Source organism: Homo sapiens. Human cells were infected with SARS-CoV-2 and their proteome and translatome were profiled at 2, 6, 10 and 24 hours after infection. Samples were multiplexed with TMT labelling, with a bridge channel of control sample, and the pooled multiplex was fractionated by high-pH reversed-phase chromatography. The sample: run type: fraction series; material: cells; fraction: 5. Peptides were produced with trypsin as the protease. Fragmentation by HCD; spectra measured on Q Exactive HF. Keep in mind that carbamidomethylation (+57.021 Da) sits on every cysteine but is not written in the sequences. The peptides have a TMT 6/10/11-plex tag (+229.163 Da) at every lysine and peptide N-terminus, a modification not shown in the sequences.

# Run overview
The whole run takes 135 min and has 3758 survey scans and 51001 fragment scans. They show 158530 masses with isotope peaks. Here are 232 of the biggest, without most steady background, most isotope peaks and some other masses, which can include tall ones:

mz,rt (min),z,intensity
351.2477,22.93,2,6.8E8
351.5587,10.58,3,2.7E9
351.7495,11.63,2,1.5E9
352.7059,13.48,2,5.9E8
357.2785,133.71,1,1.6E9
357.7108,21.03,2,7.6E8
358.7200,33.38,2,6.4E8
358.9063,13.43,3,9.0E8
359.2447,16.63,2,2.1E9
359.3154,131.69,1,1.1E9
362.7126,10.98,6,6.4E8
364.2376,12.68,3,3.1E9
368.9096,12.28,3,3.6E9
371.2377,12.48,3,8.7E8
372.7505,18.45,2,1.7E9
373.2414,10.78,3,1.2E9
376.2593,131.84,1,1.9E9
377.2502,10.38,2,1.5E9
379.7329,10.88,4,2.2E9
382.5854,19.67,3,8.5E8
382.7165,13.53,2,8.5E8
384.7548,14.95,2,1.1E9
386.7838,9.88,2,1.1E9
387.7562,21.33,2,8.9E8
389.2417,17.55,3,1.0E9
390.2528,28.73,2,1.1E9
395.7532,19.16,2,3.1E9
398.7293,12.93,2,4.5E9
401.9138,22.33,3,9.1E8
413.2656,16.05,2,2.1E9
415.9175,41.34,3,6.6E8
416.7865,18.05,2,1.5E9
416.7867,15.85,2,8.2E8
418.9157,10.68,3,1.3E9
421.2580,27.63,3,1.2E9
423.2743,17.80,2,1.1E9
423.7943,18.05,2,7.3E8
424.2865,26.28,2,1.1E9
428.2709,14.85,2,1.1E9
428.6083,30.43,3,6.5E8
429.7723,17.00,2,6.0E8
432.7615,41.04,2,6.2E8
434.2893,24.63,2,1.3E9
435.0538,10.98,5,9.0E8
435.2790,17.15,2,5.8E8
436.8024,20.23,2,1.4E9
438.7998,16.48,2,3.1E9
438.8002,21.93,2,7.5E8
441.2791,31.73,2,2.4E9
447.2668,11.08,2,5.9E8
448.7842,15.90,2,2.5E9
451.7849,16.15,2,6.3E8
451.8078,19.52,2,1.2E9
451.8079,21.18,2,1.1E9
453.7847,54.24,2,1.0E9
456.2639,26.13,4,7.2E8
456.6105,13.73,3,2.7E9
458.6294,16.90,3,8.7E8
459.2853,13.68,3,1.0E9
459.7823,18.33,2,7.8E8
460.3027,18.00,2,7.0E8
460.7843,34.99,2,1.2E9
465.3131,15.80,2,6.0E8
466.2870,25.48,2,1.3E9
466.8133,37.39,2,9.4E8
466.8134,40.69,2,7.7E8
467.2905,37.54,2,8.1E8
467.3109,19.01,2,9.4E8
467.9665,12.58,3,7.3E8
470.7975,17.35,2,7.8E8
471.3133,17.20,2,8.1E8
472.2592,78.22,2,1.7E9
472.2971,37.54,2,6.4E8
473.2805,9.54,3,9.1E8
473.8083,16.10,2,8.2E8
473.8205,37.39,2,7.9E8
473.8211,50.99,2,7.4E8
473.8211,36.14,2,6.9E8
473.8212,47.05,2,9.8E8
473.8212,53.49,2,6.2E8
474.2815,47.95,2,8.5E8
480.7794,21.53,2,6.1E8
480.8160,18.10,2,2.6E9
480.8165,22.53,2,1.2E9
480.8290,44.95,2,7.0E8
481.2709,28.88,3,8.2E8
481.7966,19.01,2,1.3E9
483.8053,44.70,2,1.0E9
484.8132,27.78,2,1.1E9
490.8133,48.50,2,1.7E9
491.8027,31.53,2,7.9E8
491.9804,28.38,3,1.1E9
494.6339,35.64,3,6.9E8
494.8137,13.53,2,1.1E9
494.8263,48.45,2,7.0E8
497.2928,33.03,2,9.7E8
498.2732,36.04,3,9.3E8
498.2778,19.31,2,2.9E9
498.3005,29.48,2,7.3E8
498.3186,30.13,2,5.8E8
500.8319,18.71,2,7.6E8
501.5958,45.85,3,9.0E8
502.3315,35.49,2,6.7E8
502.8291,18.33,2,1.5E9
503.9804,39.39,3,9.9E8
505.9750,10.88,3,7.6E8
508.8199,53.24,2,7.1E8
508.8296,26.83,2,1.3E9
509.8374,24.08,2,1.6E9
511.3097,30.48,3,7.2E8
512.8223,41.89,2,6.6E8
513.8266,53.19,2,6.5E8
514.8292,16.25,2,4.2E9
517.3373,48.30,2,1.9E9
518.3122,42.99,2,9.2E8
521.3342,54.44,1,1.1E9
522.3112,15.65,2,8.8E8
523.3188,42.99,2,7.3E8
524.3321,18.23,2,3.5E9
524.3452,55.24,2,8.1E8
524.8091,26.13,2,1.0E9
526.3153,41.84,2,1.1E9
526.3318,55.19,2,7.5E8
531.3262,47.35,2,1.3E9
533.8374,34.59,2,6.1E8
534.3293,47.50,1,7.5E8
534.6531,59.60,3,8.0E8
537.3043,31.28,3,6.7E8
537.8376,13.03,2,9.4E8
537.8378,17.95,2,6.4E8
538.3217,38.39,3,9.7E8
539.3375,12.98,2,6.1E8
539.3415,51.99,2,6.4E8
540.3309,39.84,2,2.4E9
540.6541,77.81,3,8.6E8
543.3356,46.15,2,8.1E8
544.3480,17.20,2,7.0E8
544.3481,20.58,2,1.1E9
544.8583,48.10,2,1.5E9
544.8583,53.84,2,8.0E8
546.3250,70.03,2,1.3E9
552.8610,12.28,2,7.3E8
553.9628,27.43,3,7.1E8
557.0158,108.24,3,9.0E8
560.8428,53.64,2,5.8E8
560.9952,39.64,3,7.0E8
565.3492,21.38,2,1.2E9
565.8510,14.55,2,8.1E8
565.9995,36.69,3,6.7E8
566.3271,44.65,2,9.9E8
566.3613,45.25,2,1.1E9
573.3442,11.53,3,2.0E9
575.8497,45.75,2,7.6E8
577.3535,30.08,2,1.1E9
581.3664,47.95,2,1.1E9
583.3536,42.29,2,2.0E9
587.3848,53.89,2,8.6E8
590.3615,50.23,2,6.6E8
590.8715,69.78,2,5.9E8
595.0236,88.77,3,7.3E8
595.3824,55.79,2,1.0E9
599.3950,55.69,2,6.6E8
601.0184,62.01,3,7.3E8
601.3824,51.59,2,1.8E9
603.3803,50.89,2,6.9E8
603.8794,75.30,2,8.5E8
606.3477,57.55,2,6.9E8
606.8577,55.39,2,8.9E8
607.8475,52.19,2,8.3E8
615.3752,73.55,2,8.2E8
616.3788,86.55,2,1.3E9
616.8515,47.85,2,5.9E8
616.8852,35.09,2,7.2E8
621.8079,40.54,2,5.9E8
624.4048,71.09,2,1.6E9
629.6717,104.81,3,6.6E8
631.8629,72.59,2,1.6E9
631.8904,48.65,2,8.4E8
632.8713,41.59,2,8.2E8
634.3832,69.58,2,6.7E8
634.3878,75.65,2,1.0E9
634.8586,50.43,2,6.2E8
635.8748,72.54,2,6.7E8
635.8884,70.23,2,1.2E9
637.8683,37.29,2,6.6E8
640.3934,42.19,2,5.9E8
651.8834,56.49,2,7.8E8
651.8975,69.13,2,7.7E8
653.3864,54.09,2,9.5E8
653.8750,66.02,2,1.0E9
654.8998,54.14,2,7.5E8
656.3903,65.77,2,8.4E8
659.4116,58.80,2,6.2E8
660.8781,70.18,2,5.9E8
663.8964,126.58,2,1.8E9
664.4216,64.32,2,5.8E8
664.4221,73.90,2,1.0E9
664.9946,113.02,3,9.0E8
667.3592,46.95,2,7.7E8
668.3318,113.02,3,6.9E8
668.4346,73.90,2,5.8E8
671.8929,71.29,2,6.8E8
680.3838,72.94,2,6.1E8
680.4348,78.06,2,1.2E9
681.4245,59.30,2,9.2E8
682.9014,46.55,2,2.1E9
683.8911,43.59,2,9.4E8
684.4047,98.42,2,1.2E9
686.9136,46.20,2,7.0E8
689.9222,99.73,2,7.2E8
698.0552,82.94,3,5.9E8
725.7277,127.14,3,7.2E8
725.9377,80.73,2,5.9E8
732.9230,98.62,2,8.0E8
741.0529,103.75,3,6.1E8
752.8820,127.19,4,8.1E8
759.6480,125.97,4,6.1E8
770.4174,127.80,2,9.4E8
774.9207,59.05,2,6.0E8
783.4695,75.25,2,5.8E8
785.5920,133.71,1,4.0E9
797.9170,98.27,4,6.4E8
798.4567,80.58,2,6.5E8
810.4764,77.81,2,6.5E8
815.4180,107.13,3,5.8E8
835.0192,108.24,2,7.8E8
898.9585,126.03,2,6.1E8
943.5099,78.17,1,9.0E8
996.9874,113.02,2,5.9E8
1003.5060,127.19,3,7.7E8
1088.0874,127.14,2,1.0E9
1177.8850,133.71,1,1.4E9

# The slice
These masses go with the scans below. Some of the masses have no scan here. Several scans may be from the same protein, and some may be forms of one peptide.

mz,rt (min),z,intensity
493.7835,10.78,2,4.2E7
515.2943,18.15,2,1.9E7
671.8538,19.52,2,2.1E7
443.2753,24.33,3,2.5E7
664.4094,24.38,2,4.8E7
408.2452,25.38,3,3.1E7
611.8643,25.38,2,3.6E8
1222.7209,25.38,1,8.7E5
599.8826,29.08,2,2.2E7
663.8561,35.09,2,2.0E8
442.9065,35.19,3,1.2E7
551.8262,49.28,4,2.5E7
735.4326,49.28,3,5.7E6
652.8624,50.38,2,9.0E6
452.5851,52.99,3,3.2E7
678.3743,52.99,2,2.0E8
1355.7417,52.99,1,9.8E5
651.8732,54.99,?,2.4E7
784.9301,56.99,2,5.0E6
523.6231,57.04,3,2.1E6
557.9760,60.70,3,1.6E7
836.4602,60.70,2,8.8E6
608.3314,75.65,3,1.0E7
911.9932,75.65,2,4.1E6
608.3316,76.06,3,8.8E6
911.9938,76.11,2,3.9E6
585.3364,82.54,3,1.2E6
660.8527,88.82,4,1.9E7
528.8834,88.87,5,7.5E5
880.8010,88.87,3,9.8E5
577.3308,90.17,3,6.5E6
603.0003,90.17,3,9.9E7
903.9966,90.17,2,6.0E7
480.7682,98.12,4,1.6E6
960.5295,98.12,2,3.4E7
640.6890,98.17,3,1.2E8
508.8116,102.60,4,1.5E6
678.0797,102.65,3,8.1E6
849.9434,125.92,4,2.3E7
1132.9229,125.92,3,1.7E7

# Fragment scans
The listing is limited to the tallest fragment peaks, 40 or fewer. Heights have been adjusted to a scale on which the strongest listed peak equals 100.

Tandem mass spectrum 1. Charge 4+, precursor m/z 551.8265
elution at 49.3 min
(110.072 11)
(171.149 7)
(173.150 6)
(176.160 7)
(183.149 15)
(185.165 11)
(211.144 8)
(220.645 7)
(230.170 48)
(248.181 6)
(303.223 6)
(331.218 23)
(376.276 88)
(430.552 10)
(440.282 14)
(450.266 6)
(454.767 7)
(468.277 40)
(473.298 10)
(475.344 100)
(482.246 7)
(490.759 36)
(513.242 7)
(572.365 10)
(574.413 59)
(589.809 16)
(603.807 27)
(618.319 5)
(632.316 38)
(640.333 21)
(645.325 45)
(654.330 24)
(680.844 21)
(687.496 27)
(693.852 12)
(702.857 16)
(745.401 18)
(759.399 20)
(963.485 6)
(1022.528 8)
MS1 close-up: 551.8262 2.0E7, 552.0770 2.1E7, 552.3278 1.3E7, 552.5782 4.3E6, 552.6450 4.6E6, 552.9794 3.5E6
Plausible peptides:
* THPSGRDPETPIIVVK (0.99)
From: Villin-1 (VIL1, P09327)
Peak identities: {"110.072": "H immonium", "183.149": "PI-CO internal", "211.144": "PI internal", "230.170": "cleaved tag", "303.223": "a1", "331.218": "b1", "376.276": "y1", "440.282": "a2", "450.266": "b2-H2O", "468.277": "b2", "475.344": "y2", "482.246": "b7-NH3^2+", "490.759": "b7^2+", "513.242": "PSGRD internal", "574.413": "y3", "603.807": "b9^2+", "645.325": "b10-H2O^2+", "654.330": "b10^2+", "687.496": "y4", "693.852": "b11-H2O^2+", "702.857": "b11^2+", "759.399": "b12^2+", "963.485": "b7-NH3"}

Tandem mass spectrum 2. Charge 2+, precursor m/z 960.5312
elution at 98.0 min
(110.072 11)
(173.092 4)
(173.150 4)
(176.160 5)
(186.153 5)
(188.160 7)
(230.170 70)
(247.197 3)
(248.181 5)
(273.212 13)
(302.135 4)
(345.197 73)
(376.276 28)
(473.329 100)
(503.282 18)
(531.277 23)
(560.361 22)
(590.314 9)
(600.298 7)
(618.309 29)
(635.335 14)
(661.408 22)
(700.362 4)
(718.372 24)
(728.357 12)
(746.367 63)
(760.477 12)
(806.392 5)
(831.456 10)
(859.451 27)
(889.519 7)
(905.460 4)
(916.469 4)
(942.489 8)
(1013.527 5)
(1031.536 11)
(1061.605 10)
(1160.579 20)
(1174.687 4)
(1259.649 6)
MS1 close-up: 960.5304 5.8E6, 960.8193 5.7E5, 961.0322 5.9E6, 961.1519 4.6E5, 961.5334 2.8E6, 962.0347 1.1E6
Plausible peptides:
* DWSQITAEVTSPK (0.99)
From: Villin-1 (VIL1, P09327)
Peak identities: {"173.092": "TA internal", "230.170": "cleaved tag", "302.135": "TAE internal", "345.197": "b1", "376.276": "y1", "473.329": "y2", "503.282": "a2", "531.277": "b2", "560.361": "y3", "590.314": "a3", "600.298": "b3-H2O", "618.309": "b3", "661.408": "y4", "718.372": "a4", "728.357": "b4-H2O", "746.367": "b4", "760.477": "y5", "831.456": "a5", "859.451": "b5", "889.519": "y6", "942.489": "b6-H2O", "1013.527": "b7-H2O", "1031.536": "b7", "1061.605": "y8", "1160.579": "b8", "1174.687": "y9", "1259.649": "b9"}

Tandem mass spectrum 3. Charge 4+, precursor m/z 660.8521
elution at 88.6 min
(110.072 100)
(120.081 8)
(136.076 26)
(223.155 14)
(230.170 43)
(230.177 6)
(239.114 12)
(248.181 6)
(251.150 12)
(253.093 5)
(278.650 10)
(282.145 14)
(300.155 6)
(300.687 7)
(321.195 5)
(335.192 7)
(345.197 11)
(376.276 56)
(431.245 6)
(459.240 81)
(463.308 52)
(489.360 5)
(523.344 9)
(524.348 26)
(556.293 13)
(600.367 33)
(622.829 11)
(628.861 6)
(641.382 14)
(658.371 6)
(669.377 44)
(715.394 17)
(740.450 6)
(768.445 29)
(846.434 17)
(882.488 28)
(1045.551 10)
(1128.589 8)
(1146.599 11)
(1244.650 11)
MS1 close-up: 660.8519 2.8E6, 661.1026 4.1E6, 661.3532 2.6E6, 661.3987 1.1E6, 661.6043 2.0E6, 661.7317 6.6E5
Plausible peptides:
* DNPLVNYTHLPTTVMDHSK (0.99)
From: Sulfotransferase 1B1 (SULT1B1, O43704)
Peak identities: {"110.072": "H immonium", "136.076": "Y immonium", "223.155": "y2-H2O^2+", "230.170": "cleaved tag", "239.114": "TH internal", "251.150": "HL internal", "253.093": "DH internal", "282.145": "PTT-H2O internal", "300.155": "PTT internal", "300.687": "y3^2+", "345.197": "b1", "376.276": "y1", "431.245": "a2", "459.240": "b2", "463.308": "y2", "556.293": "b3", "600.367": "y3", "622.829": "y9^2+", "641.382": "a4", "669.377": "b4", "715.394": "y4", "740.450": "a5", "768.445": "b5", "846.434": "y5", "882.488": "b6", "1045.551": "b7", "1128.589": "b8-H2O", "1146.599": "b8", "1244.650": "y9"}

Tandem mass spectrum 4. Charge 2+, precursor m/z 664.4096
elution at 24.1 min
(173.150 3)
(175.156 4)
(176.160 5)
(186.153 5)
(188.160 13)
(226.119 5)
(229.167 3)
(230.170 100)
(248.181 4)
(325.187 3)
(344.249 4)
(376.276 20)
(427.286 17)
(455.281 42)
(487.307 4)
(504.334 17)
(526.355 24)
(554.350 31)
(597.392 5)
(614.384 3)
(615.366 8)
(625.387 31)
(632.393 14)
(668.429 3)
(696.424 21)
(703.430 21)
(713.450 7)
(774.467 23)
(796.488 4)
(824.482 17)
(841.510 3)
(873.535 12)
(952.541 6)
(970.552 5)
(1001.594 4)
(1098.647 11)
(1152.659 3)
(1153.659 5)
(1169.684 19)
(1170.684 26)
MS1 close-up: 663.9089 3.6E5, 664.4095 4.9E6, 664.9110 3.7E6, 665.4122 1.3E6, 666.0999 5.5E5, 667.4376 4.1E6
Plausible peptides:
* PQVAAQQK (0.99)
From: Villin-1 (VIL1, P09327)
Peak identities: {"230.170": "cleaved tag", "376.276": "y1", "427.286": "a2", "455.281": "b2", "487.307": "y2-NH3", "504.334": "y2", "526.355": "a3", "554.350": "b3", "597.392": "a4", "614.384": "y3-H2O", "615.366": "y3-NH3", "625.387": "b4", "632.393": "y3", "668.429": "a5", "696.424": "b5", "703.430": "y4", "774.467": "y5", "796.488": "a6", "824.482": "b6", "873.535": "y6", "952.541": "b7", "1001.594": "y7"}

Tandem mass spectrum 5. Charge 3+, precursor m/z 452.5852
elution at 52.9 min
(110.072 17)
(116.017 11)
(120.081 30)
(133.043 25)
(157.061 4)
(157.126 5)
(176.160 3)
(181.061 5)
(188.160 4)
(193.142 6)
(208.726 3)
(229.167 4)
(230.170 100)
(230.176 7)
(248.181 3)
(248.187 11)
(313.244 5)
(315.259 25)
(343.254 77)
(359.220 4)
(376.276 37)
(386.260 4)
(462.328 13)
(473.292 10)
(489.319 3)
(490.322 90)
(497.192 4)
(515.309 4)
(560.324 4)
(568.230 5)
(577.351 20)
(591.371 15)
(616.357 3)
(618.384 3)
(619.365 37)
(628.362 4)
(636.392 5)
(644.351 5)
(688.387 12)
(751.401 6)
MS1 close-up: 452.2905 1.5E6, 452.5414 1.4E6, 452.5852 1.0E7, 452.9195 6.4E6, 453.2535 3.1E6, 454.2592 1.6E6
Plausible peptides:
* LFECSNK (0.95)
From: Villin-1 (VIL1, P09327) (or a close relative)
Peak identities: {"120.081": "F immonium", "133.043": "C(cam) immonium", "230.170": "cleaved tag", "315.259": "a1", "343.254": "b1", "376.276": "y1", "462.328": "a2", "473.292": "y2-NH3", "490.322": "b2", "560.324": "y3-NH3", "577.351": "y3", "591.371": "a3", "619.365": "b3"}

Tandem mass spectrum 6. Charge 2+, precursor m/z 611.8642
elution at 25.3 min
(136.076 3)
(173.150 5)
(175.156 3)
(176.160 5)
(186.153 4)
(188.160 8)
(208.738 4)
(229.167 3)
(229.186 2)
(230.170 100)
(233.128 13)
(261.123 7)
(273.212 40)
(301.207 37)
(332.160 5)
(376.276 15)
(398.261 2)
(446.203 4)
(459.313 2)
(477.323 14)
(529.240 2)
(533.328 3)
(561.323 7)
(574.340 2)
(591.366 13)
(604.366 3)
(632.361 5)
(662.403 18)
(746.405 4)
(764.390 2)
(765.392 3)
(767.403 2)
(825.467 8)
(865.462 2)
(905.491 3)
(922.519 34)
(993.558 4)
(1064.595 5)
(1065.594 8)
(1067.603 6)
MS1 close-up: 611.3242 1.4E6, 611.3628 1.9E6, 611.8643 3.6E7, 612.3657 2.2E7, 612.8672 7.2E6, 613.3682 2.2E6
Plausible peptides:
* APYANTK (0.99)
From: Villin-1 (VIL1, P09327)
Peak identities: {"136.076": "Y immonium", "230.170": "cleaved tag", "233.128": "PY-CO internal", "261.123": "PY internal", "273.212": "a1", "301.207": "b1", "332.160": "PYA internal", "376.276": "y1", "398.261": "b2", "446.203": "PYAN internal", "459.313": "y2-H2O", "477.323": "y2", "533.328": "a3", "561.323": "b3", "574.340": "y3-NH3", "591.366": "y3", "604.366": "a4", "632.361": "b4", "662.403": "y4", "746.405": "b5", "825.467": "y5", "905.491": "y6-NH3", "922.519": "y6"}

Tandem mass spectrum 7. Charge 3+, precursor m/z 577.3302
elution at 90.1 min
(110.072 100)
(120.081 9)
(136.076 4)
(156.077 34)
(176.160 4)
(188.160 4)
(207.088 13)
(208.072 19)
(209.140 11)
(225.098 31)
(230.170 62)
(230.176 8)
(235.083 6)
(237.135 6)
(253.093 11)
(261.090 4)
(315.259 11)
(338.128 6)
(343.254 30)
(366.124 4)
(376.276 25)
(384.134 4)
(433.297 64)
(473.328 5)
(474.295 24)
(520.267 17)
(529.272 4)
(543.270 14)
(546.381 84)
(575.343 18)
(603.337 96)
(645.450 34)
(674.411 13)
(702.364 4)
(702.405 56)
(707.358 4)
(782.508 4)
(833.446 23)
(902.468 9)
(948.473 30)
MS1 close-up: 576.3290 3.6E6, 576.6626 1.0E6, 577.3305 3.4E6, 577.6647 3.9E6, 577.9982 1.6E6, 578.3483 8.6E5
Plausible peptides:
* LMEVMN(deam)HVLGK (0.99)
From: Villin-1 (VIL1, P09327)
Peak identities: {"110.072": "H immonium", "209.140": "HV-CO internal", "225.098": "N(deam)H-CO internal", "230.170": "cleaved tag", "237.135": "HV internal", "253.093": "N(deam)H internal", "261.090": "ME internal", "315.259": "a1", "343.254": "b1", "376.276": "y1", "384.134": "MN(deam)H internal", "433.297": "y2", "474.295": "b2", "543.270": "b7^2+", "546.381": "y3", "575.343": "a3", "603.337": "b3", "645.450": "y4", "674.411": "a4", "702.405": "b4", "782.508": "y5", "833.446": "b5", "948.473": "b6"}

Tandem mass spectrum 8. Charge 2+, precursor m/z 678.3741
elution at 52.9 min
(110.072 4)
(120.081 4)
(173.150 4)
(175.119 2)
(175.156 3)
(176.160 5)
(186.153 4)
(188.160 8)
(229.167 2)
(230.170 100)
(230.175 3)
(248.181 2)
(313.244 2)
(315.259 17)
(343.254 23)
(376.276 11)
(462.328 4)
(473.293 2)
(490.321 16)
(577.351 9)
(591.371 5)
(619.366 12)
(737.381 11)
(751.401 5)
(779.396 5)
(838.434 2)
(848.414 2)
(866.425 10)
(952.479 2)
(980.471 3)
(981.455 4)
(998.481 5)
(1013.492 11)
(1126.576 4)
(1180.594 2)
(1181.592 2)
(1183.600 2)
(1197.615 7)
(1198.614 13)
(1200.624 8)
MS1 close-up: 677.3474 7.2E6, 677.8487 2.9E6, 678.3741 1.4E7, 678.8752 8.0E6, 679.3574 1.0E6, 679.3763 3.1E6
The same neutral mass as scan 5, at another charge and at about the same time. The peaks in common include scan 5's b1, b2, b3, y1 and y3.
Plausible peptides:
* LFECSNK (0.99)
From: Villin-1 (VIL1, P09327) (or a close relative)
Peak identities: {"120.081": "F immonium", "230.170": "cleaved tag", "315.259": "a1", "343.254": "b1", "376.276": "y1", "462.328": "a2", "473.293": "y2-NH3", "490.321": "b2", "577.351": "y3", "591.371": "a3", "619.366": "b3", "737.381": "y4", "751.401": "a4", "779.396": "b4", "838.434": "a5", "848.414": "b5-H2O", "866.425": "b5", "952.479": "a6", "980.471": "b6", "1013.492": "y6"}

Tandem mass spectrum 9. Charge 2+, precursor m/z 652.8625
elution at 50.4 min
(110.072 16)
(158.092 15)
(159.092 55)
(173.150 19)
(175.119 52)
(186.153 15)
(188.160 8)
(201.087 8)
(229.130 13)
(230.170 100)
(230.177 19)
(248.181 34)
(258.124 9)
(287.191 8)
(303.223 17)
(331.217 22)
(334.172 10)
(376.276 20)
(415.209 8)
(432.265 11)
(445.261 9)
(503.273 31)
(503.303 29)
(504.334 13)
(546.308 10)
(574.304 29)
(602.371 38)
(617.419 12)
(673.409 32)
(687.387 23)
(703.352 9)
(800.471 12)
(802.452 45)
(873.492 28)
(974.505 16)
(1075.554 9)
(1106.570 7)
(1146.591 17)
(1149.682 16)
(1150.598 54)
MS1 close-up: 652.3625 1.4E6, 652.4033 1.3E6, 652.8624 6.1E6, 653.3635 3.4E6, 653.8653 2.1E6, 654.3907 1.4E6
Plausible peptides:
* TTAVAEAWAR (0.99)
From: Tubulin alpha-1C chain (TUBA1C, Q9BQE3)
Peak identities: {"158.092": "y1-NH3", "159.092": "W immonium", "175.119": "y1", "201.087": "AE internal", "229.130": "y2-NH3", "230.170": "cleaved tag", "258.124": "AW internal", "303.223": "a1", "331.217": "b1", "415.209": "y3-NH3", "432.265": "b2", "503.273": "y4", "503.303": "b3", "602.371": "b4", "673.409": "b5", "703.352": "y6", "802.452": "b6", "873.492": "b7", "974.505": "y9"}

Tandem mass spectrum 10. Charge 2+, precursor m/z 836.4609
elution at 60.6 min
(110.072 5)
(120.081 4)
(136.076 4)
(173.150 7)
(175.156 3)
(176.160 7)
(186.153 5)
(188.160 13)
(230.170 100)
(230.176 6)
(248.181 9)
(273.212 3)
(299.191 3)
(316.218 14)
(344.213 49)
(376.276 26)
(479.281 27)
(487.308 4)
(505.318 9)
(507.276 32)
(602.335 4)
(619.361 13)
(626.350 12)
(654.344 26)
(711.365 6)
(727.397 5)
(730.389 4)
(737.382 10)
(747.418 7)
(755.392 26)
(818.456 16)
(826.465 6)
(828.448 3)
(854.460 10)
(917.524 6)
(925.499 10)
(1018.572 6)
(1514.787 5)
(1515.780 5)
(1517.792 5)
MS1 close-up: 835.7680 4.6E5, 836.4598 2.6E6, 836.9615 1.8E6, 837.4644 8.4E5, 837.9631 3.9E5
Plausible peptides:
* NYFTVAQNEK (0.99)
From: Sulfotransferase 1B1 (SULT1B1, O43704)
Peak identities: {"120.081": "F immonium", "136.076": "Y immonium", "230.170": "cleaved tag", "316.218": "a1", "344.213": "b1", "376.276": "y1", "479.281": "a2", "487.308": "y2-H2O", "505.318": "y2", "507.276": "b2", "602.335": "y3-NH3", "619.361": "y3", "626.350": "a3", "654.344": "b3", "727.397": "a4", "730.389": "y4-NH3", "737.382": "b4-H2O", "747.418": "y4", "755.392": "b4", "818.456": "y5", "826.465": "a5", "854.460": "b5", "917.524": "y6", "925.499": "b6", "1018.572": "y7"}

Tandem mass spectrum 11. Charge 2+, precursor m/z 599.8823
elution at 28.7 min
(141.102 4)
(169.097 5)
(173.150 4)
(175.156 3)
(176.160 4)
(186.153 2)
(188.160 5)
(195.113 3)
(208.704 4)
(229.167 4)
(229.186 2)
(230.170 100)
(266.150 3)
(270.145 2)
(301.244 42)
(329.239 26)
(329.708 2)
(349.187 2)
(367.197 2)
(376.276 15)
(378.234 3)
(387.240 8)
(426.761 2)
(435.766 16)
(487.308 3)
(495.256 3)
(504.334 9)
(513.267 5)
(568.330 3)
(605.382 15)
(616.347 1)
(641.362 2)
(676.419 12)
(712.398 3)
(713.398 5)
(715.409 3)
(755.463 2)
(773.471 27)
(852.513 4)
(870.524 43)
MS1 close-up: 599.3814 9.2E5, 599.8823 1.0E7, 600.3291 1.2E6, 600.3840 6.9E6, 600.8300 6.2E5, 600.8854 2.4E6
Plausible peptides:
* VPPATQK (0.99)
From: Hsc70-interacting protein (ST13, P50502) (or a close relative)
Peak identities: {"141.102": "PA-CO internal", "169.097": "PA internal", "195.113": "PP internal", "230.170": "cleaved tag", "266.150": "PPA internal", "270.145": "PAT internal", "301.244": "a1", "329.239": "b1", "329.708": "y4-H2O^2+", "367.197": "PPAT internal", "376.276": "y1", "378.234": "y5-H2O^2+", "387.240": "y5^2+", "426.761": "y6-H2O^2+", "435.766": "y6^2+", "487.308": "y2-NH3", "495.256": "PPATQ internal", "504.334": "y2", "605.382": "y3", "676.419": "y4", "755.463": "y5-H2O", "773.471": "y5", "852.513": "y6-H2O", "870.524": "y6"}

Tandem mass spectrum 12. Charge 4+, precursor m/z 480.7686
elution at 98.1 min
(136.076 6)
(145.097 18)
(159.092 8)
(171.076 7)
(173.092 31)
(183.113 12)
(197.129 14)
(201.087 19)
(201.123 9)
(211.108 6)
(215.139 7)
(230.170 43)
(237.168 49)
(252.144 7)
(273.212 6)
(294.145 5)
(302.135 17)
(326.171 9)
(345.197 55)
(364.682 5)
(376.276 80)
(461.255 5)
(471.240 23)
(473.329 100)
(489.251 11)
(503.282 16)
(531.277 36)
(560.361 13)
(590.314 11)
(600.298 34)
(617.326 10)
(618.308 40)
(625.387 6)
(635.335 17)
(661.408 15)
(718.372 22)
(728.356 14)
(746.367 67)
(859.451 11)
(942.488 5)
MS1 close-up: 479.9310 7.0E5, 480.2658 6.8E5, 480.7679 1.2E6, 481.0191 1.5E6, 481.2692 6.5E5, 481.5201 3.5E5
The same neutral mass as scan 2, at another charge and at about the same time. Recurring here: scan 2's b2, b3, b4, b5, y1, y2, y3 and y4.
Plausible peptides:
* DWSQITAEVTSPK (0.99)
From: Villin-1 (VIL1, P09327)
Peak identities: {"145.097": "TA-CO internal", "159.092": "W immonium", "173.092": "TA internal", "183.113": "VT-H2O internal", "197.129": "IT-H2O internal", "201.087": "AE internal", "201.123": "VT internal", "215.139": "IT internal", "230.170": "cleaved tag", "237.168": "y2^2+", "302.135": "TAE internal", "345.197": "b1", "376.276": "y1", "473.329": "y2", "503.282": "a2", "531.277": "b2", "560.361": "y3", "590.314": "a3", "600.298": "b3-H2O", "618.308": "b3", "661.408": "y4", "718.372": "a4", "728.356": "b4-H2O", "746.367": "b4", "859.451": "b5", "942.488": "b6-H2O"}

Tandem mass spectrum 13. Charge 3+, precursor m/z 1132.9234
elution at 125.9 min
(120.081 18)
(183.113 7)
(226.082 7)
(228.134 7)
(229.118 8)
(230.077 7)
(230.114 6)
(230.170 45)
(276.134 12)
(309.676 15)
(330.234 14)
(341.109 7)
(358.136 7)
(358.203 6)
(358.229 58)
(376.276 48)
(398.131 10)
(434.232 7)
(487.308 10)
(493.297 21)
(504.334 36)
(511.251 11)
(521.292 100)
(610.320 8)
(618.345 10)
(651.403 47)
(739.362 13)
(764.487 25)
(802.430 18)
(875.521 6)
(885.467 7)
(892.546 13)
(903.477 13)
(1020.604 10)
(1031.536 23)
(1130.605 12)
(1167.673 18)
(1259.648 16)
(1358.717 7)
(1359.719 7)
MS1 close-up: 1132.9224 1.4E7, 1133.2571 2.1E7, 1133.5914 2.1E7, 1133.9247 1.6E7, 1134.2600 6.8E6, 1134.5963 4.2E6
Plausible peptides:
* QYPPSTQVEVQNDGAESAVFQQLFQK (0.99)
From: Villin-1 (VIL1, P09327)
Peak identities: {"120.081": "F immonium", "228.134": "QV internal", "229.118": "VE internal", "230.077": "ND internal", "230.114": "TQ internal", "230.170": "cleaved tag", "276.134": "FQ internal", "330.234": "a1", "358.136": "QND internal", "358.229": "b1", "376.276": "y1", "487.308": "y2-NH3", "493.297": "a2", "504.334": "y2", "511.251": "PPSTQ internal", "521.292": "b2", "610.320": "PPSTQV internal", "618.345": "b3", "651.403": "y3", "764.487": "y4", "802.430": "b5", "875.521": "y5-NH3", "885.467": "b6-H2O", "892.546": "y5", "903.477": "b6", "1020.604": "y6", "1031.536": "b7", "1130.605": "b8", "1167.673": "y7", "1259.648": "b9", "1358.717": "b10", "1359.719": "b10 iso1"}

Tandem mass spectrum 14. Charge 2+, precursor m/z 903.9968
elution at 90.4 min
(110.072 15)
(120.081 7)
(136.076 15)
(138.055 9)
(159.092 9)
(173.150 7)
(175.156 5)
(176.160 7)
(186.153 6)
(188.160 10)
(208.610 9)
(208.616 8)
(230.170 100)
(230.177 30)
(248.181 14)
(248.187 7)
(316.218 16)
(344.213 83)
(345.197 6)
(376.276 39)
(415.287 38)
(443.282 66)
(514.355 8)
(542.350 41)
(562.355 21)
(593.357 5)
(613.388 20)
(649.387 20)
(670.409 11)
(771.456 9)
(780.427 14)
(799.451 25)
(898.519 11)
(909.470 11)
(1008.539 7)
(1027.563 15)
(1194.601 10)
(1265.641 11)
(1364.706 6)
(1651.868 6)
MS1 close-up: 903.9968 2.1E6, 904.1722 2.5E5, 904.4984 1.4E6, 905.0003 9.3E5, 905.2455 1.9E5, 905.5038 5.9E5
Plausible peptides:
* NVVAGEVEMSWK (0.99)
From: Villin-1 (VIL1, P09327)
Peak identities: {"159.092": "W immonium", "230.170": "cleaved tag", "316.218": "a1", "344.213": "b1", "376.276": "y1", "415.287": "a2", "443.282": "b2", "514.355": "a3", "542.350": "b3", "562.355": "y2", "613.388": "b4", "649.387": "y3", "670.409": "b5", "771.456": "a6", "780.427": "y4", "799.451": "b6", "898.519": "b7", "909.470": "y5", "1008.539": "y6", "1027.563": "b8", "1194.601": "y8", "1265.641": "y9", "1364.706": "y10"}

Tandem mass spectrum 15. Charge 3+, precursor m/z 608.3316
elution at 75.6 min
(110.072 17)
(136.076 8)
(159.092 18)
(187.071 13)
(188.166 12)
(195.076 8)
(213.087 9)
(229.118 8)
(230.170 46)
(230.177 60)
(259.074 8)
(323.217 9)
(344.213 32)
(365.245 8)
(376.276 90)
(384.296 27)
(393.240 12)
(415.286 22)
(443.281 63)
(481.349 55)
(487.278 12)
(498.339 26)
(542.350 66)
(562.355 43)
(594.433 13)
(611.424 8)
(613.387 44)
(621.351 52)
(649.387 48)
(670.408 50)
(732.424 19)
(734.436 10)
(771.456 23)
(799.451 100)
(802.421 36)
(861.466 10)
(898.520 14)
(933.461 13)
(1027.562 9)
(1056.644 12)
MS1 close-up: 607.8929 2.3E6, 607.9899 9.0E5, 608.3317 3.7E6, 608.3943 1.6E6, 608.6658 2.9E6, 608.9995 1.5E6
Compared with scan 14, the neutral mass is about 15.99 Da heavier. Shared peaks include scan 14's b4, b5, b6, b7, b8, y1, y2 and y3.
Plausible peptides:
* NVVAGEVEM(ox)SWK (0.99)
From: Villin-1 (VIL1, P09327)
Peak identities: {"159.092": "W immonium", "187.071": "GE internal", "229.118": "EV internal", "230.170": "cleaved tag", "344.213": "b1", "376.276": "y1", "415.286": "a2", "443.281": "b2", "542.350": "b3", "562.355": "y2", "613.387": "b4", "649.387": "y3", "670.408": "b5", "732.424": "y4-CH4SO", "771.456": "a6", "799.451": "b6", "861.466": "y5-CH4SO", "898.520": "b7", "1027.562": "b8"}

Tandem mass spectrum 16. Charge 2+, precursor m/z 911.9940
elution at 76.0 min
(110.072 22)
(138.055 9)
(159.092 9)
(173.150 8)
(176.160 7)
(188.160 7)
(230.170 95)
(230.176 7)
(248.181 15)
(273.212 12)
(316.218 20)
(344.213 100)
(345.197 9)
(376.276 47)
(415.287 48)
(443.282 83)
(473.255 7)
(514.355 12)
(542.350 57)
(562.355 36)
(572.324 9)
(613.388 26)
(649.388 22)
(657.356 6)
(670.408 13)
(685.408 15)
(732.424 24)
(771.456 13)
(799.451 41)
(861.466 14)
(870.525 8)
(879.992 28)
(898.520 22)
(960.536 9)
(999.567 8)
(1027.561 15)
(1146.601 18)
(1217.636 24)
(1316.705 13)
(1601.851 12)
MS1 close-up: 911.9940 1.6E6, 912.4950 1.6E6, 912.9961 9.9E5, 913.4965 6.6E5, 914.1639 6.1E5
Same neutral mass as scan 15, at another charge and at about the same time. Shared peaks include scan 15's b4, b5, b6, b7, b8, y1, y2 and y3.
Plausible peptides:
* NVVAGEVEM(ox)SWK (0.99)
From: Villin-1 (VIL1, P09327)
Peak identities: {"159.092": "W immonium", "230.170": "cleaved tag", "316.218": "a1", "344.213": "b1", "376.276": "y1", "415.287": "a2", "443.282": "b2", "514.355": "a3", "542.350": "b3", "562.355": "y2", "613.388": "b4", "649.388": "y3", "670.408": "b5", "732.424": "y4-CH4SO", "771.456": "a6", "799.451": "b6", "861.466": "y5-CH4SO", "870.525": "a7", "879.992": "prec-CH4SO^2+", "898.520": "b7", "960.536": "y6-CH4SO", "999.567": "a8", "1027.561": "b8", "1146.601": "y8-CH4SO", "1217.636": "y9-CH4SO", "1316.705": "y10-CH4SO"}

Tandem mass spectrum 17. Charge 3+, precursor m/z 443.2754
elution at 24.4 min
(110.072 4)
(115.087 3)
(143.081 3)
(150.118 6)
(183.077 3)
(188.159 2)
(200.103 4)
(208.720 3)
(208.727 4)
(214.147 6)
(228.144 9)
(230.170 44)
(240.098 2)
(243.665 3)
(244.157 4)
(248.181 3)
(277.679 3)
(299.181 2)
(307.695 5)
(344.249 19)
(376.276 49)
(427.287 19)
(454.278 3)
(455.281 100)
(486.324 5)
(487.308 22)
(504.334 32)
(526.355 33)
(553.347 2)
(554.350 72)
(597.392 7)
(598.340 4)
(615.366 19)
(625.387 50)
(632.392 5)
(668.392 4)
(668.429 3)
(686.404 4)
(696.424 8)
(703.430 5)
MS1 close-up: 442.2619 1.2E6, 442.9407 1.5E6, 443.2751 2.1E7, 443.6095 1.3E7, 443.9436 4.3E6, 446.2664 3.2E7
The same neutral mass as scan 4, in a different charge state and at about the same time. Shared peaks include scan 4's b2, b3, b4, b5, y1, y2, y3 and y4.
Plausible peptides:
* PQVAAQQK (0.99)
From: Villin-1 (VIL1, P09327)
Peak identities: {"115.087": "AA-CO internal", "143.081": "AA internal", "200.103": "AQ internal", "230.170": "cleaved tag", "244.157": "y2-NH3^2+", "376.276": "y1", "427.287": "a2", "455.281": "b2", "486.324": "y2-H2O", "487.308": "y2-NH3", "504.334": "y2", "526.355": "a3", "554.350": "b3", "597.392": "a4", "615.366": "y3-NH3", "625.387": "b4", "632.392": "y3", "668.429": "a5", "686.404": "y4-NH3", "696.424": "b5", "703.430": "y4"}

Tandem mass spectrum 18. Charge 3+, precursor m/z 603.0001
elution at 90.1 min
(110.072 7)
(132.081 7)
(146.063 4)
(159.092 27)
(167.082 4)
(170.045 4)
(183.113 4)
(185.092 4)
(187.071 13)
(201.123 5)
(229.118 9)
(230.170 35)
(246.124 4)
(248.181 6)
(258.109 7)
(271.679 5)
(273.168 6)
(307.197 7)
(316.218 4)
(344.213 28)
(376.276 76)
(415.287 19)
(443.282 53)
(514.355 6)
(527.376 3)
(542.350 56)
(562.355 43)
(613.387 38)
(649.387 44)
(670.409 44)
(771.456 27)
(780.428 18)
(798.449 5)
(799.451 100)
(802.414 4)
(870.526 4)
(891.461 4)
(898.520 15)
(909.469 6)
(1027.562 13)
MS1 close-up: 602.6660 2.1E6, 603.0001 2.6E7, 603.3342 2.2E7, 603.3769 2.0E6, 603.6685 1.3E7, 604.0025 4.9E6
The same neutral mass as scan 14, at another charge and at about the same time. The peaks in common include scan 14's b6, b7, b8, y1, y2, y3, y4 and y5.
Plausible peptides:
* NVVAGEVEMSWK (0.99)
From: Villin-1 (VIL1, P09327)
Peak identities: {"159.092": "W immonium", "187.071": "GE internal", "201.123": "EV-CO internal", "229.118": "EV internal", "230.170": "cleaved tag", "258.109": "AGE internal", "273.168": "y2-NH3^2+", "316.218": "a1", "344.213": "b1", "376.276": "y1", "415.287": "a2", "443.282": "b2", "514.355": "a3", "542.350": "b3", "562.355": "y2", "613.387": "b4", "649.387": "y3", "670.409": "b5", "771.456": "a6", "780.428": "y4", "799.451": "b6", "870.526": "a7", "891.461": "y5-H2O", "898.520": "b7", "909.469": "y5", "1027.562": "b8"}

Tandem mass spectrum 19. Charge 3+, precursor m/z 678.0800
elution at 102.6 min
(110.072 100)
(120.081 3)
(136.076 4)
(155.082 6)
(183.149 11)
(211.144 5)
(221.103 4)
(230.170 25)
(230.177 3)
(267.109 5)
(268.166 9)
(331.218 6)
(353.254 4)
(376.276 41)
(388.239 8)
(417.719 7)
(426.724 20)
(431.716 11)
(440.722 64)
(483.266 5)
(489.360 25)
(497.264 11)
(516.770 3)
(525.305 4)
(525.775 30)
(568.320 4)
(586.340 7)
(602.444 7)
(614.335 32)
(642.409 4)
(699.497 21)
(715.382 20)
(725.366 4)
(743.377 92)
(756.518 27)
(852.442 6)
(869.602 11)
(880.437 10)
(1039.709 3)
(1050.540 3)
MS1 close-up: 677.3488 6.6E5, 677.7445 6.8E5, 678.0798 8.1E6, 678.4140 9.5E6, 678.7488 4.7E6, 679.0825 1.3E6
Plausible peptides:
* TGPEEHLGILGPLIK (0.99)
From: Hephaestin (HEPH, Q9BQS7)
Peak identities: {"110.072": "H immonium", "155.082": "GP internal", "183.149": "PL-CO internal", "211.144": "PL internal", "230.170": "cleaved tag", "267.109": "EH internal", "268.166": "LGP internal", "331.218": "b1", "376.276": "y1", "388.239": "b2", "431.716": "b6-H2O^2+", "440.722": "b6^2+", "489.360": "y2", "497.264": "b7^2+", "516.770": "b8-H2O^2+", "525.775": "b8^2+", "586.340": "a4", "602.444": "y3", "614.335": "b4", "699.497": "y4", "715.382": "a5", "725.366": "b5-H2O", "743.377": "b5", "756.518": "y5", "852.442": "a6", "869.602": "y6", "880.437": "b6", "1039.709": "y8", "1050.540": "b8"}

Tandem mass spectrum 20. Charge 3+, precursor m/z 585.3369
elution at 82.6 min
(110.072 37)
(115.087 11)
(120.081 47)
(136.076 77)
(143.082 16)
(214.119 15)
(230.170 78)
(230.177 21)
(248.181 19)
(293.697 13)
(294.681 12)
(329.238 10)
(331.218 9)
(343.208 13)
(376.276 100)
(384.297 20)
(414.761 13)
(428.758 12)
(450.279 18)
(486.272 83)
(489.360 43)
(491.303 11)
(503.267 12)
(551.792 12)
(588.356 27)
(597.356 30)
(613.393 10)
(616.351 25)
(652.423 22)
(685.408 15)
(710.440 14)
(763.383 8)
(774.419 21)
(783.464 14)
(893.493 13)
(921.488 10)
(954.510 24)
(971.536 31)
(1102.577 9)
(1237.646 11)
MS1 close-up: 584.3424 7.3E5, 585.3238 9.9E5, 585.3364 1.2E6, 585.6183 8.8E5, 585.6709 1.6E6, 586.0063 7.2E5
Plausible peptides:
* VRELEDMYLK (0.99)
From: Switch-associated protein 70 (SWAP70, Q9UH65)
Peak identities: {"136.076": "Y immonium", "230.170": "cleaved tag", "329.238": "b1", "376.276": "y1", "428.758": "b5^2+", "486.272": "b6^2+", "489.360": "y2", "551.792": "b7^2+", "597.356": "b3-NH3", "652.423": "y3", "710.440": "b4-NH3", "783.464": "y4", "954.510": "b6-NH3", "971.536": "b6", "1102.577": "b7"}

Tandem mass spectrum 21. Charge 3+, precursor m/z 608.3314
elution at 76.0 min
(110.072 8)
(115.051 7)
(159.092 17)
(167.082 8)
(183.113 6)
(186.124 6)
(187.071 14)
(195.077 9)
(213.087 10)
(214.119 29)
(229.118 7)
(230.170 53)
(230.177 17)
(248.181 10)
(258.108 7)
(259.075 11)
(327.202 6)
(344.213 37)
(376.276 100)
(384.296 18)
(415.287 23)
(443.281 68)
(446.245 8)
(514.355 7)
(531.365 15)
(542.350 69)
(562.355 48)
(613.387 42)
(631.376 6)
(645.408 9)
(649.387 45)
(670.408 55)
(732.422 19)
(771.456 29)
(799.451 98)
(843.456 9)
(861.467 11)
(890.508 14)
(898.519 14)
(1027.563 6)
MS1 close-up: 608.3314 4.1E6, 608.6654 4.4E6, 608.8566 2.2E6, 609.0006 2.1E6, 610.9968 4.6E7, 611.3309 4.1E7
The same precursor as scan 15 and at about the same time. Shared peaks include scan 15's b4, b5, b6, b7, b8, y1, y2 and y3.
Plausible peptides:
* NVVAGEVEM(ox)SWK (0.99)
From: Villin-1 (VIL1, P09327)
Peak identities: {"159.092": "W immonium", "187.071": "GE internal", "229.118": "EV internal", "230.170": "cleaved tag", "258.108": "AGE internal", "327.202": "VVAG internal", "344.213": "b1", "376.276": "y1", "415.287": "a2", "443.281": "b2", "514.355": "a3", "542.350": "b3", "562.355": "y2", "613.387": "b4", "631.376": "y3-H2O", "649.387": "y3", "670.408": "b5", "732.422": "y4-CH4SO", "771.456": "a6", "799.451": "b6", "861.467": "y5-CH4SO", "898.519": "b7", "1027.563": "b8"}

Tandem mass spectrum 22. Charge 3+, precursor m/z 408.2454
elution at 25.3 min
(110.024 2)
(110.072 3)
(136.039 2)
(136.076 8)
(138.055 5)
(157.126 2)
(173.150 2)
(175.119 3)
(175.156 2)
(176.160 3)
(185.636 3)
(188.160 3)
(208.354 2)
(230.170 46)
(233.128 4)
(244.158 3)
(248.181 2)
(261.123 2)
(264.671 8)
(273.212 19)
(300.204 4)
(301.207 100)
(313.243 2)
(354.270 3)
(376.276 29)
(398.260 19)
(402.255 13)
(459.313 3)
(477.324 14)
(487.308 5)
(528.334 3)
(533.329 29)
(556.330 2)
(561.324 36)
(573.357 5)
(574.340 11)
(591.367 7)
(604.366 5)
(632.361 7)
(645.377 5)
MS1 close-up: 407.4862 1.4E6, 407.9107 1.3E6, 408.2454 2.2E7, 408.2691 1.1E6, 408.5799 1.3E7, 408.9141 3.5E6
The same neutral mass as scan 6, in a different charge state and at about the same time. Recurring here: that scan's b1, b2, b3, b4, y1, y2 and y3.
Plausible peptides:
* APYANTK (0.99)
From: Villin-1 (VIL1, P09327)
Peak identities: {"136.076": "Y immonium", "230.170": "cleaved tag", "233.128": "PY-CO internal", "261.123": "PY internal", "273.212": "a1", "301.207": "b1", "376.276": "y1", "398.260": "b2", "459.313": "y2-H2O", "477.324": "y2", "533.329": "a3", "561.324": "b3", "573.357": "y3-H2O", "574.340": "y3-NH3", "591.367": "y3", "604.366": "a4", "632.361": "b4", "645.377": "y4-NH3"}

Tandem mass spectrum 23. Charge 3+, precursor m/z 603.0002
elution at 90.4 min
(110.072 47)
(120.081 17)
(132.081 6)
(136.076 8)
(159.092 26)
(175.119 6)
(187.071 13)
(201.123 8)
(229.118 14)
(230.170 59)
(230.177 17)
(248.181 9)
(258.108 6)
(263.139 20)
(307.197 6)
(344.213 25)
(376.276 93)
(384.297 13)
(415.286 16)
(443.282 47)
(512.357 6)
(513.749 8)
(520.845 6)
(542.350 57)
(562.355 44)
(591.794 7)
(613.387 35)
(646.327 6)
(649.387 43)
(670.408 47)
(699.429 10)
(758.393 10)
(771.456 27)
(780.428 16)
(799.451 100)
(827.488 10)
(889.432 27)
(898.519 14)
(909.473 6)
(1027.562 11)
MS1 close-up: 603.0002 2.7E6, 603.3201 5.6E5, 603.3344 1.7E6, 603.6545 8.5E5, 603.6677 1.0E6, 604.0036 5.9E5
Same neutral mass as scan 14, in a different charge state and at about the same time. Recurring here: that scan's b6, b7, b8, y1, y2, y3, y4 and y5.
Plausible peptides:
* NVVAGEVEMSWK (0.99)
From: Villin-1 (VIL1, P09327)
Peak identities: {"159.092": "W immonium", "187.071": "GE internal", "201.123": "EV-CO internal", "229.118": "EV internal", "230.170": "cleaved tag", "258.108": "AGE internal", "344.213": "b1", "376.276": "y1", "415.286": "a2", "443.282": "b2", "542.350": "b3", "562.355": "y2", "613.387": "b4", "649.387": "y3", "670.408": "b5", "771.456": "a6", "780.428": "y4", "799.451": "b6", "898.519": "b7", "909.473": "y5", "1027.562": "b8"}

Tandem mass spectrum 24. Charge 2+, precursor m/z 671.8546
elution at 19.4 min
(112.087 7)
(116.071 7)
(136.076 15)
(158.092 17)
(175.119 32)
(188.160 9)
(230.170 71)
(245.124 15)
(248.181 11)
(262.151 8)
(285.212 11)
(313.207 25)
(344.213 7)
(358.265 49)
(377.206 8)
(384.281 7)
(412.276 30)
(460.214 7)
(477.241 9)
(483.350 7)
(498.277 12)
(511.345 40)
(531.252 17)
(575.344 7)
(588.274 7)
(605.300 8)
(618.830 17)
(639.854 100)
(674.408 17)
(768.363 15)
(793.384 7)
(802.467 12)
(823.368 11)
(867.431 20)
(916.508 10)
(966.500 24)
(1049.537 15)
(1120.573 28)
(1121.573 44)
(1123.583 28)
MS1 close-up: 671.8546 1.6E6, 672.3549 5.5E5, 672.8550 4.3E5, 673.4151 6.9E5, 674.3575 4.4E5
Plausible peptides:
* M(ox)VVYQGGTSR (0.99)
From: Villin-1 (VIL1, P09327)
Peak identities: {"112.087": "R-NH3 immonium", "136.076": "Y immonium", "158.092": "y1-NH3", "175.119": "y1", "230.170": "cleaved tag", "245.124": "y2-NH3", "262.151": "y2", "377.206": "b1", "412.276": "b2-CH4SO", "460.214": "y5-NH3", "477.241": "y5", "511.345": "b3-CH4SO", "575.344": "b3", "588.274": "y6-NH3", "605.300": "y6", "639.854": "prec-CH4SO^2+", "674.408": "b4-CH4SO", "768.363": "y7", "802.467": "b5-CH4SO", "867.431": "y8", "916.508": "b7-CH4SO", "966.500": "y9"}

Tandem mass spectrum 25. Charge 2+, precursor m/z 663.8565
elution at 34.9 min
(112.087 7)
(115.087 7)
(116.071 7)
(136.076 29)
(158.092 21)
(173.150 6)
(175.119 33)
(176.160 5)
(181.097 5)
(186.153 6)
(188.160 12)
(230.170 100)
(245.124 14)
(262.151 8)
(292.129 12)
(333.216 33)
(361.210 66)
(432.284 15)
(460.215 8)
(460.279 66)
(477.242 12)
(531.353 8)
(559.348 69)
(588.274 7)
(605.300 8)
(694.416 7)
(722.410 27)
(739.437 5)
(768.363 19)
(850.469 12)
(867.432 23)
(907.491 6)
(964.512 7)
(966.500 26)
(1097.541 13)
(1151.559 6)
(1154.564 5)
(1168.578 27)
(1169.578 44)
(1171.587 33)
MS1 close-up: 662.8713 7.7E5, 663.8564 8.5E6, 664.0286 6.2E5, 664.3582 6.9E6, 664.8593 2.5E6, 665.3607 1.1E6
Against scan 24, this peptide measures about 16.00 Da lighter. The peaks in common include that scan's y1, y2, y5, y6, y7, y8 and y9. Moved by the same mass: that scan's b1 to 361.210, b3 to 559.348.
Plausible peptides:
* MVVYQGGTSR (0.99)
From: Villin-1 (VIL1, P09327)
Peak identities: {"112.087": "R-NH3 immonium", "136.076": "Y immonium", "158.092": "y1-NH3", "175.119": "y1", "230.170": "cleaved tag", "245.124": "y2-NH3", "262.151": "y2", "292.129": "YQ internal", "333.216": "a1", "361.210": "b1", "432.284": "a2", "460.215": "y5-NH3", "460.279": "b2", "477.242": "y5", "531.353": "a3", "559.348": "b3", "588.274": "y6-NH3", "605.300": "y6", "694.416": "a4", "722.410": "b4", "768.363": "y7", "850.469": "b5", "867.432": "y8", "907.491": "b6", "964.512": "b7", "966.500": "y9"}

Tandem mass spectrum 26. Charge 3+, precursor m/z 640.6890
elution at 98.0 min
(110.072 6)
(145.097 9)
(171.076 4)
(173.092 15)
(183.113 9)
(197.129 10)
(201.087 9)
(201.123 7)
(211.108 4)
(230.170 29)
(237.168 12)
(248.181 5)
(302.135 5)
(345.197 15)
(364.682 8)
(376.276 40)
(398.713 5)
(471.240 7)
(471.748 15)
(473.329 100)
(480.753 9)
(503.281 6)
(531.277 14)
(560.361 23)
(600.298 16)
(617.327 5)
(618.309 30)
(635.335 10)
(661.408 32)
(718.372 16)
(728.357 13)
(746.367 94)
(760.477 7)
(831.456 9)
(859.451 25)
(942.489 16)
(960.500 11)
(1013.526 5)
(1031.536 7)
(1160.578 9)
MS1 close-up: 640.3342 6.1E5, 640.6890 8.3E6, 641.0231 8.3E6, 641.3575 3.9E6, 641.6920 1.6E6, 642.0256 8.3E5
Same neutral mass as scan 12, at another charge and at about the same time. The peaks in common include that scan's b3, b4, b5, y1, y2, y2^2+, y3 and y4.
Plausible peptides:
* DWSQITAEVTSPK (0.99)
From: Villin-1 (VIL1, P09327)
Peak identities: {"145.097": "TA-CO internal", "173.092": "TA internal", "183.113": "VT-H2O internal", "201.087": "AE internal", "201.123": "VT internal", "230.170": "cleaved tag", "237.168": "y2^2+", "302.135": "TAE internal", "345.197": "b1", "376.276": "y1", "473.329": "y2", "503.281": "a2", "531.277": "b2", "560.361": "y3", "600.298": "b3-H2O", "618.309": "b3", "661.408": "y4", "718.372": "a4", "728.357": "b4-H2O", "746.367": "b4", "760.477": "y5", "831.456": "a5", "859.451": "b5", "942.489": "b6-H2O", "960.500": "b6", "1013.526": "b7-H2O", "1031.536": "b7", "1160.578": "b8"}

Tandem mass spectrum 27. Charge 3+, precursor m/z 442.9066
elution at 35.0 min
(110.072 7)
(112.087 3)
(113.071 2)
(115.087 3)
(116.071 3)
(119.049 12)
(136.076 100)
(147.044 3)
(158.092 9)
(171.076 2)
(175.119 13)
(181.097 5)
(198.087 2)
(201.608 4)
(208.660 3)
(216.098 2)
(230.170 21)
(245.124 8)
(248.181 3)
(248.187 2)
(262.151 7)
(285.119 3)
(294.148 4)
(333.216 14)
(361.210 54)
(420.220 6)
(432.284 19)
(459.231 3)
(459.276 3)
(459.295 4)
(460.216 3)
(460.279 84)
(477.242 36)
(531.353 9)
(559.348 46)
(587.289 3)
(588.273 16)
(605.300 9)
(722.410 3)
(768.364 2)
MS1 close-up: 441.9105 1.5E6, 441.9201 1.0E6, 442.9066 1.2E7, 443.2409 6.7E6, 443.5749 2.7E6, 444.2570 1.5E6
The same neutral mass as scan 25, in a different charge state and at about the same time. Recurring here: that scan's b2, b3, b4, y1, y2, y5, y6 and y7.
Plausible peptides:
* MVVYQGGTSR (0.99)
From: Villin-1 (VIL1, P09327)
Peak identities: {"112.087": "R-NH3 immonium", "136.076": "Y immonium", "158.092": "y1-NH3", "175.119": "y1", "198.087": "GGT-H2O internal", "201.608": "y4-H2O^2+", "216.098": "GGT internal", "230.170": "cleaved tag", "245.124": "y2-NH3", "262.151": "y2", "294.148": "y6-H2O^2+", "333.216": "a1", "361.210": "b1", "420.220": "y4", "432.284": "a2", "459.231": "y5-H2O", "460.216": "y5-NH3", "460.279": "b2", "477.242": "y5", "531.353": "a3", "559.348": "b3", "587.289": "y6-H2O", "588.273": "y6-NH3", "605.300": "y6", "722.410": "b4", "768.364": "y7"}

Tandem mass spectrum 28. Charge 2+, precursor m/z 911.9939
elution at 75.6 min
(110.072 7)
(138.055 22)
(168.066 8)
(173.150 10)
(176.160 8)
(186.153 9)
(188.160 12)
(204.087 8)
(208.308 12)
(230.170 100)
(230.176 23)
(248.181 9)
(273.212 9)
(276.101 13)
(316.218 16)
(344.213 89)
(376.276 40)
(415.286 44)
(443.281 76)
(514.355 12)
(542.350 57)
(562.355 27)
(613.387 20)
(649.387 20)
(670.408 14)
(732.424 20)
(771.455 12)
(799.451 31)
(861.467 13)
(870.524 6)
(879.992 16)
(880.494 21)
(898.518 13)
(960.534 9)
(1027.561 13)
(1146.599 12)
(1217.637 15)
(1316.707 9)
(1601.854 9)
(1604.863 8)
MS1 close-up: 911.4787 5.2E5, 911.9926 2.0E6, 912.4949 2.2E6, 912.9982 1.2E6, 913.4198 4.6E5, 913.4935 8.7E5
Same precursor as scan 16 and at about the same time. Recurring here: scan 16's b4, b5, b6, b7, b8, y1, y2 and y3.
Plausible peptides:
* NVVAGEVEM(ox)SWK (0.99)
From: Villin-1 (VIL1, P09327)
Peak identities: {"230.170": "cleaved tag", "316.218": "a1", "344.213": "b1", "376.276": "y1", "415.286": "a2", "443.281": "b2", "514.355": "a3", "542.350": "b3", "562.355": "y2", "613.387": "b4", "649.387": "y3", "670.408": "b5", "732.424": "y4-CH4SO", "771.455": "a6", "799.451": "b6", "861.467": "y5-CH4SO", "870.524": "a7", "879.992": "prec-CH4SO^2+", "880.494": "prec-CH4SO^2+ iso1", "898.518": "b7", "960.534": "y6-CH4SO", "1027.561": "b8", "1146.599": "y8-CH4SO", "1217.637": "y9-CH4SO", "1316.707": "y10-CH4SO"}

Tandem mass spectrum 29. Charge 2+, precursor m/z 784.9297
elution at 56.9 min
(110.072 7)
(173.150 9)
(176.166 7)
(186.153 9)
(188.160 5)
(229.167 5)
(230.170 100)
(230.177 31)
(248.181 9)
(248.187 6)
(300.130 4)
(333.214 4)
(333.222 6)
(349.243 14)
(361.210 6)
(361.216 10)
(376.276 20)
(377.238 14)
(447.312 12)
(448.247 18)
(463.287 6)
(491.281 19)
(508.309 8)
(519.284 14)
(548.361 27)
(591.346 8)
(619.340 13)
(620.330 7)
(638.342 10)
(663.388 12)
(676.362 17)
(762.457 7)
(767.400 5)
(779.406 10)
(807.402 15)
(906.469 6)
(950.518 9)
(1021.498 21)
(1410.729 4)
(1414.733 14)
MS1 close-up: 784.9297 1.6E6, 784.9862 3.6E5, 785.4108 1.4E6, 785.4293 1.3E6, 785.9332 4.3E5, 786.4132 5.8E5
Plausible peptides:
* FNQGMVDTAK (0.99)
From: Protein disulfide isomerase CRELD2 (CRELD2, Q6UXH1)
Peak identities: {"230.170": "cleaved tag", "300.130": "NQG internal", "349.243": "a1", "376.276": "y1", "377.238": "b1", "447.312": "y2", "463.287": "a2", "491.281": "b2", "548.361": "y3", "591.346": "a3", "619.340": "b3", "663.388": "y4", "676.362": "b4", "762.457": "y5", "779.406": "a5", "807.402": "b5", "906.469": "b6", "950.518": "y7", "1021.498": "b7"}

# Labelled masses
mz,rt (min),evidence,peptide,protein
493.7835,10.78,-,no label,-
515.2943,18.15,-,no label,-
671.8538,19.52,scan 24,M(ox)VVYQGGTSR,VIL1
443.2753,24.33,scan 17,PQVAAQQK,VIL1
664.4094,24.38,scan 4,PQVAAQQK,VIL1
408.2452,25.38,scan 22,APYANTK,VIL1
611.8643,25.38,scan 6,APYANTK,VIL1
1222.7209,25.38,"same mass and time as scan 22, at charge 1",APYANTK,VIL1
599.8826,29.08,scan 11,VPPATQK,ST13 (or a close relative)
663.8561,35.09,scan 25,MVVYQGGTSR,VIL1
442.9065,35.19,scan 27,MVVYQGGTSR,VIL1
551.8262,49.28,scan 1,THPSGRDPETPIIVVK,VIL1
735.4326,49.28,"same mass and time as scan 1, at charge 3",THPSGRDPETPIIVVK,VIL1
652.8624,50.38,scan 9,TTAVAEAWAR,TUBA1C
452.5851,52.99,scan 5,LFECSNK,VIL1 (or a close relative)
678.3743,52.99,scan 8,LFECSNK,VIL1 (or a close relative)
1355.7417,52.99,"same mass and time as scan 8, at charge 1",LFECSNK,VIL1 (or a close relative)
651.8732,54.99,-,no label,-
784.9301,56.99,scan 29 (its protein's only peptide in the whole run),FNQGMVDTAK,CRELD2 (rests on one peptide)
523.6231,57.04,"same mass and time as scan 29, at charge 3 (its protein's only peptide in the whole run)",FNQGMVDTAK,CRELD2 (rests on one peptide)
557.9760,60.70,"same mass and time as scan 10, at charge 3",NYFTVAQNEK,SULT1B1
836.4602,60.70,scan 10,NYFTVAQNEK,SULT1B1
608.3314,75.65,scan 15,NVVAGEVEM(ox)SWK,VIL1
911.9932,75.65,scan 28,NVVAGEVEM(ox)SWK,VIL1
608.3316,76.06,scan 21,NVVAGEVEM(ox)SWK,VIL1
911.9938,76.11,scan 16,NVVAGEVEM(ox)SWK,VIL1
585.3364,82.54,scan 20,VRELEDMYLK,SWAP70
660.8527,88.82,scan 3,DNPLVNYTHLPTTVMDHSK,SULT1B1
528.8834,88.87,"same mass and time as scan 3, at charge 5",DNPLVNYTHLPTTVMDHSK,SULT1B1
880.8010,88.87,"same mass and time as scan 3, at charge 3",DNPLVNYTHLPTTVMDHSK,SULT1B1
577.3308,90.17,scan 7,LMEVMN(deam)HVLGK,VIL1
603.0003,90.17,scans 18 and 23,NVVAGEVEMSWK,VIL1
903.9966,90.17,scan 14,NVVAGEVEMSWK,VIL1
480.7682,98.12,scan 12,DWSQITAEVTSPK,VIL1
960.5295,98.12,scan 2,DWSQITAEVTSPK,VIL1
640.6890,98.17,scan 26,DWSQITAEVTSPK,VIL1
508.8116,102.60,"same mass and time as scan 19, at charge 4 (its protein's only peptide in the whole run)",TGPEEHLGILGPLIK,HEPH (rests on one peptide)
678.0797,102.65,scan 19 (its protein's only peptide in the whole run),TGPEEHLGILGPLIK,HEPH (rests on one peptide)
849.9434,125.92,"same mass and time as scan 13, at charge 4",QYPPSTQVEVQNDGAESAVFQQLFQK,VIL1
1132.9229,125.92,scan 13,QYPPSTQVEVQNDGAESAVFQQLFQK,VIL1

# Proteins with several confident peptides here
- Scans 1, 2, 4, 5, 6, 7, 8, 12, 13, 14, 15, 16, 17, 18, 21, 22, 23, 24, 25, 26, 27 and 28: 9 peptides of Villin-1 (VIL1, P09327). These scans cover residues 147-158, 222-232, 323-348, 384-391, 496-505, 602-608, 621-627, 684-699 and 737-749 of its 827 residues. 1 of the peptides could also come from a close relative.
- Scans 3 and 10: 2 peptides of Sulfotransferase 1B1 (SULT1B1, O43704). These scans cover residues 235-253 and 267-276 of its 296 residues.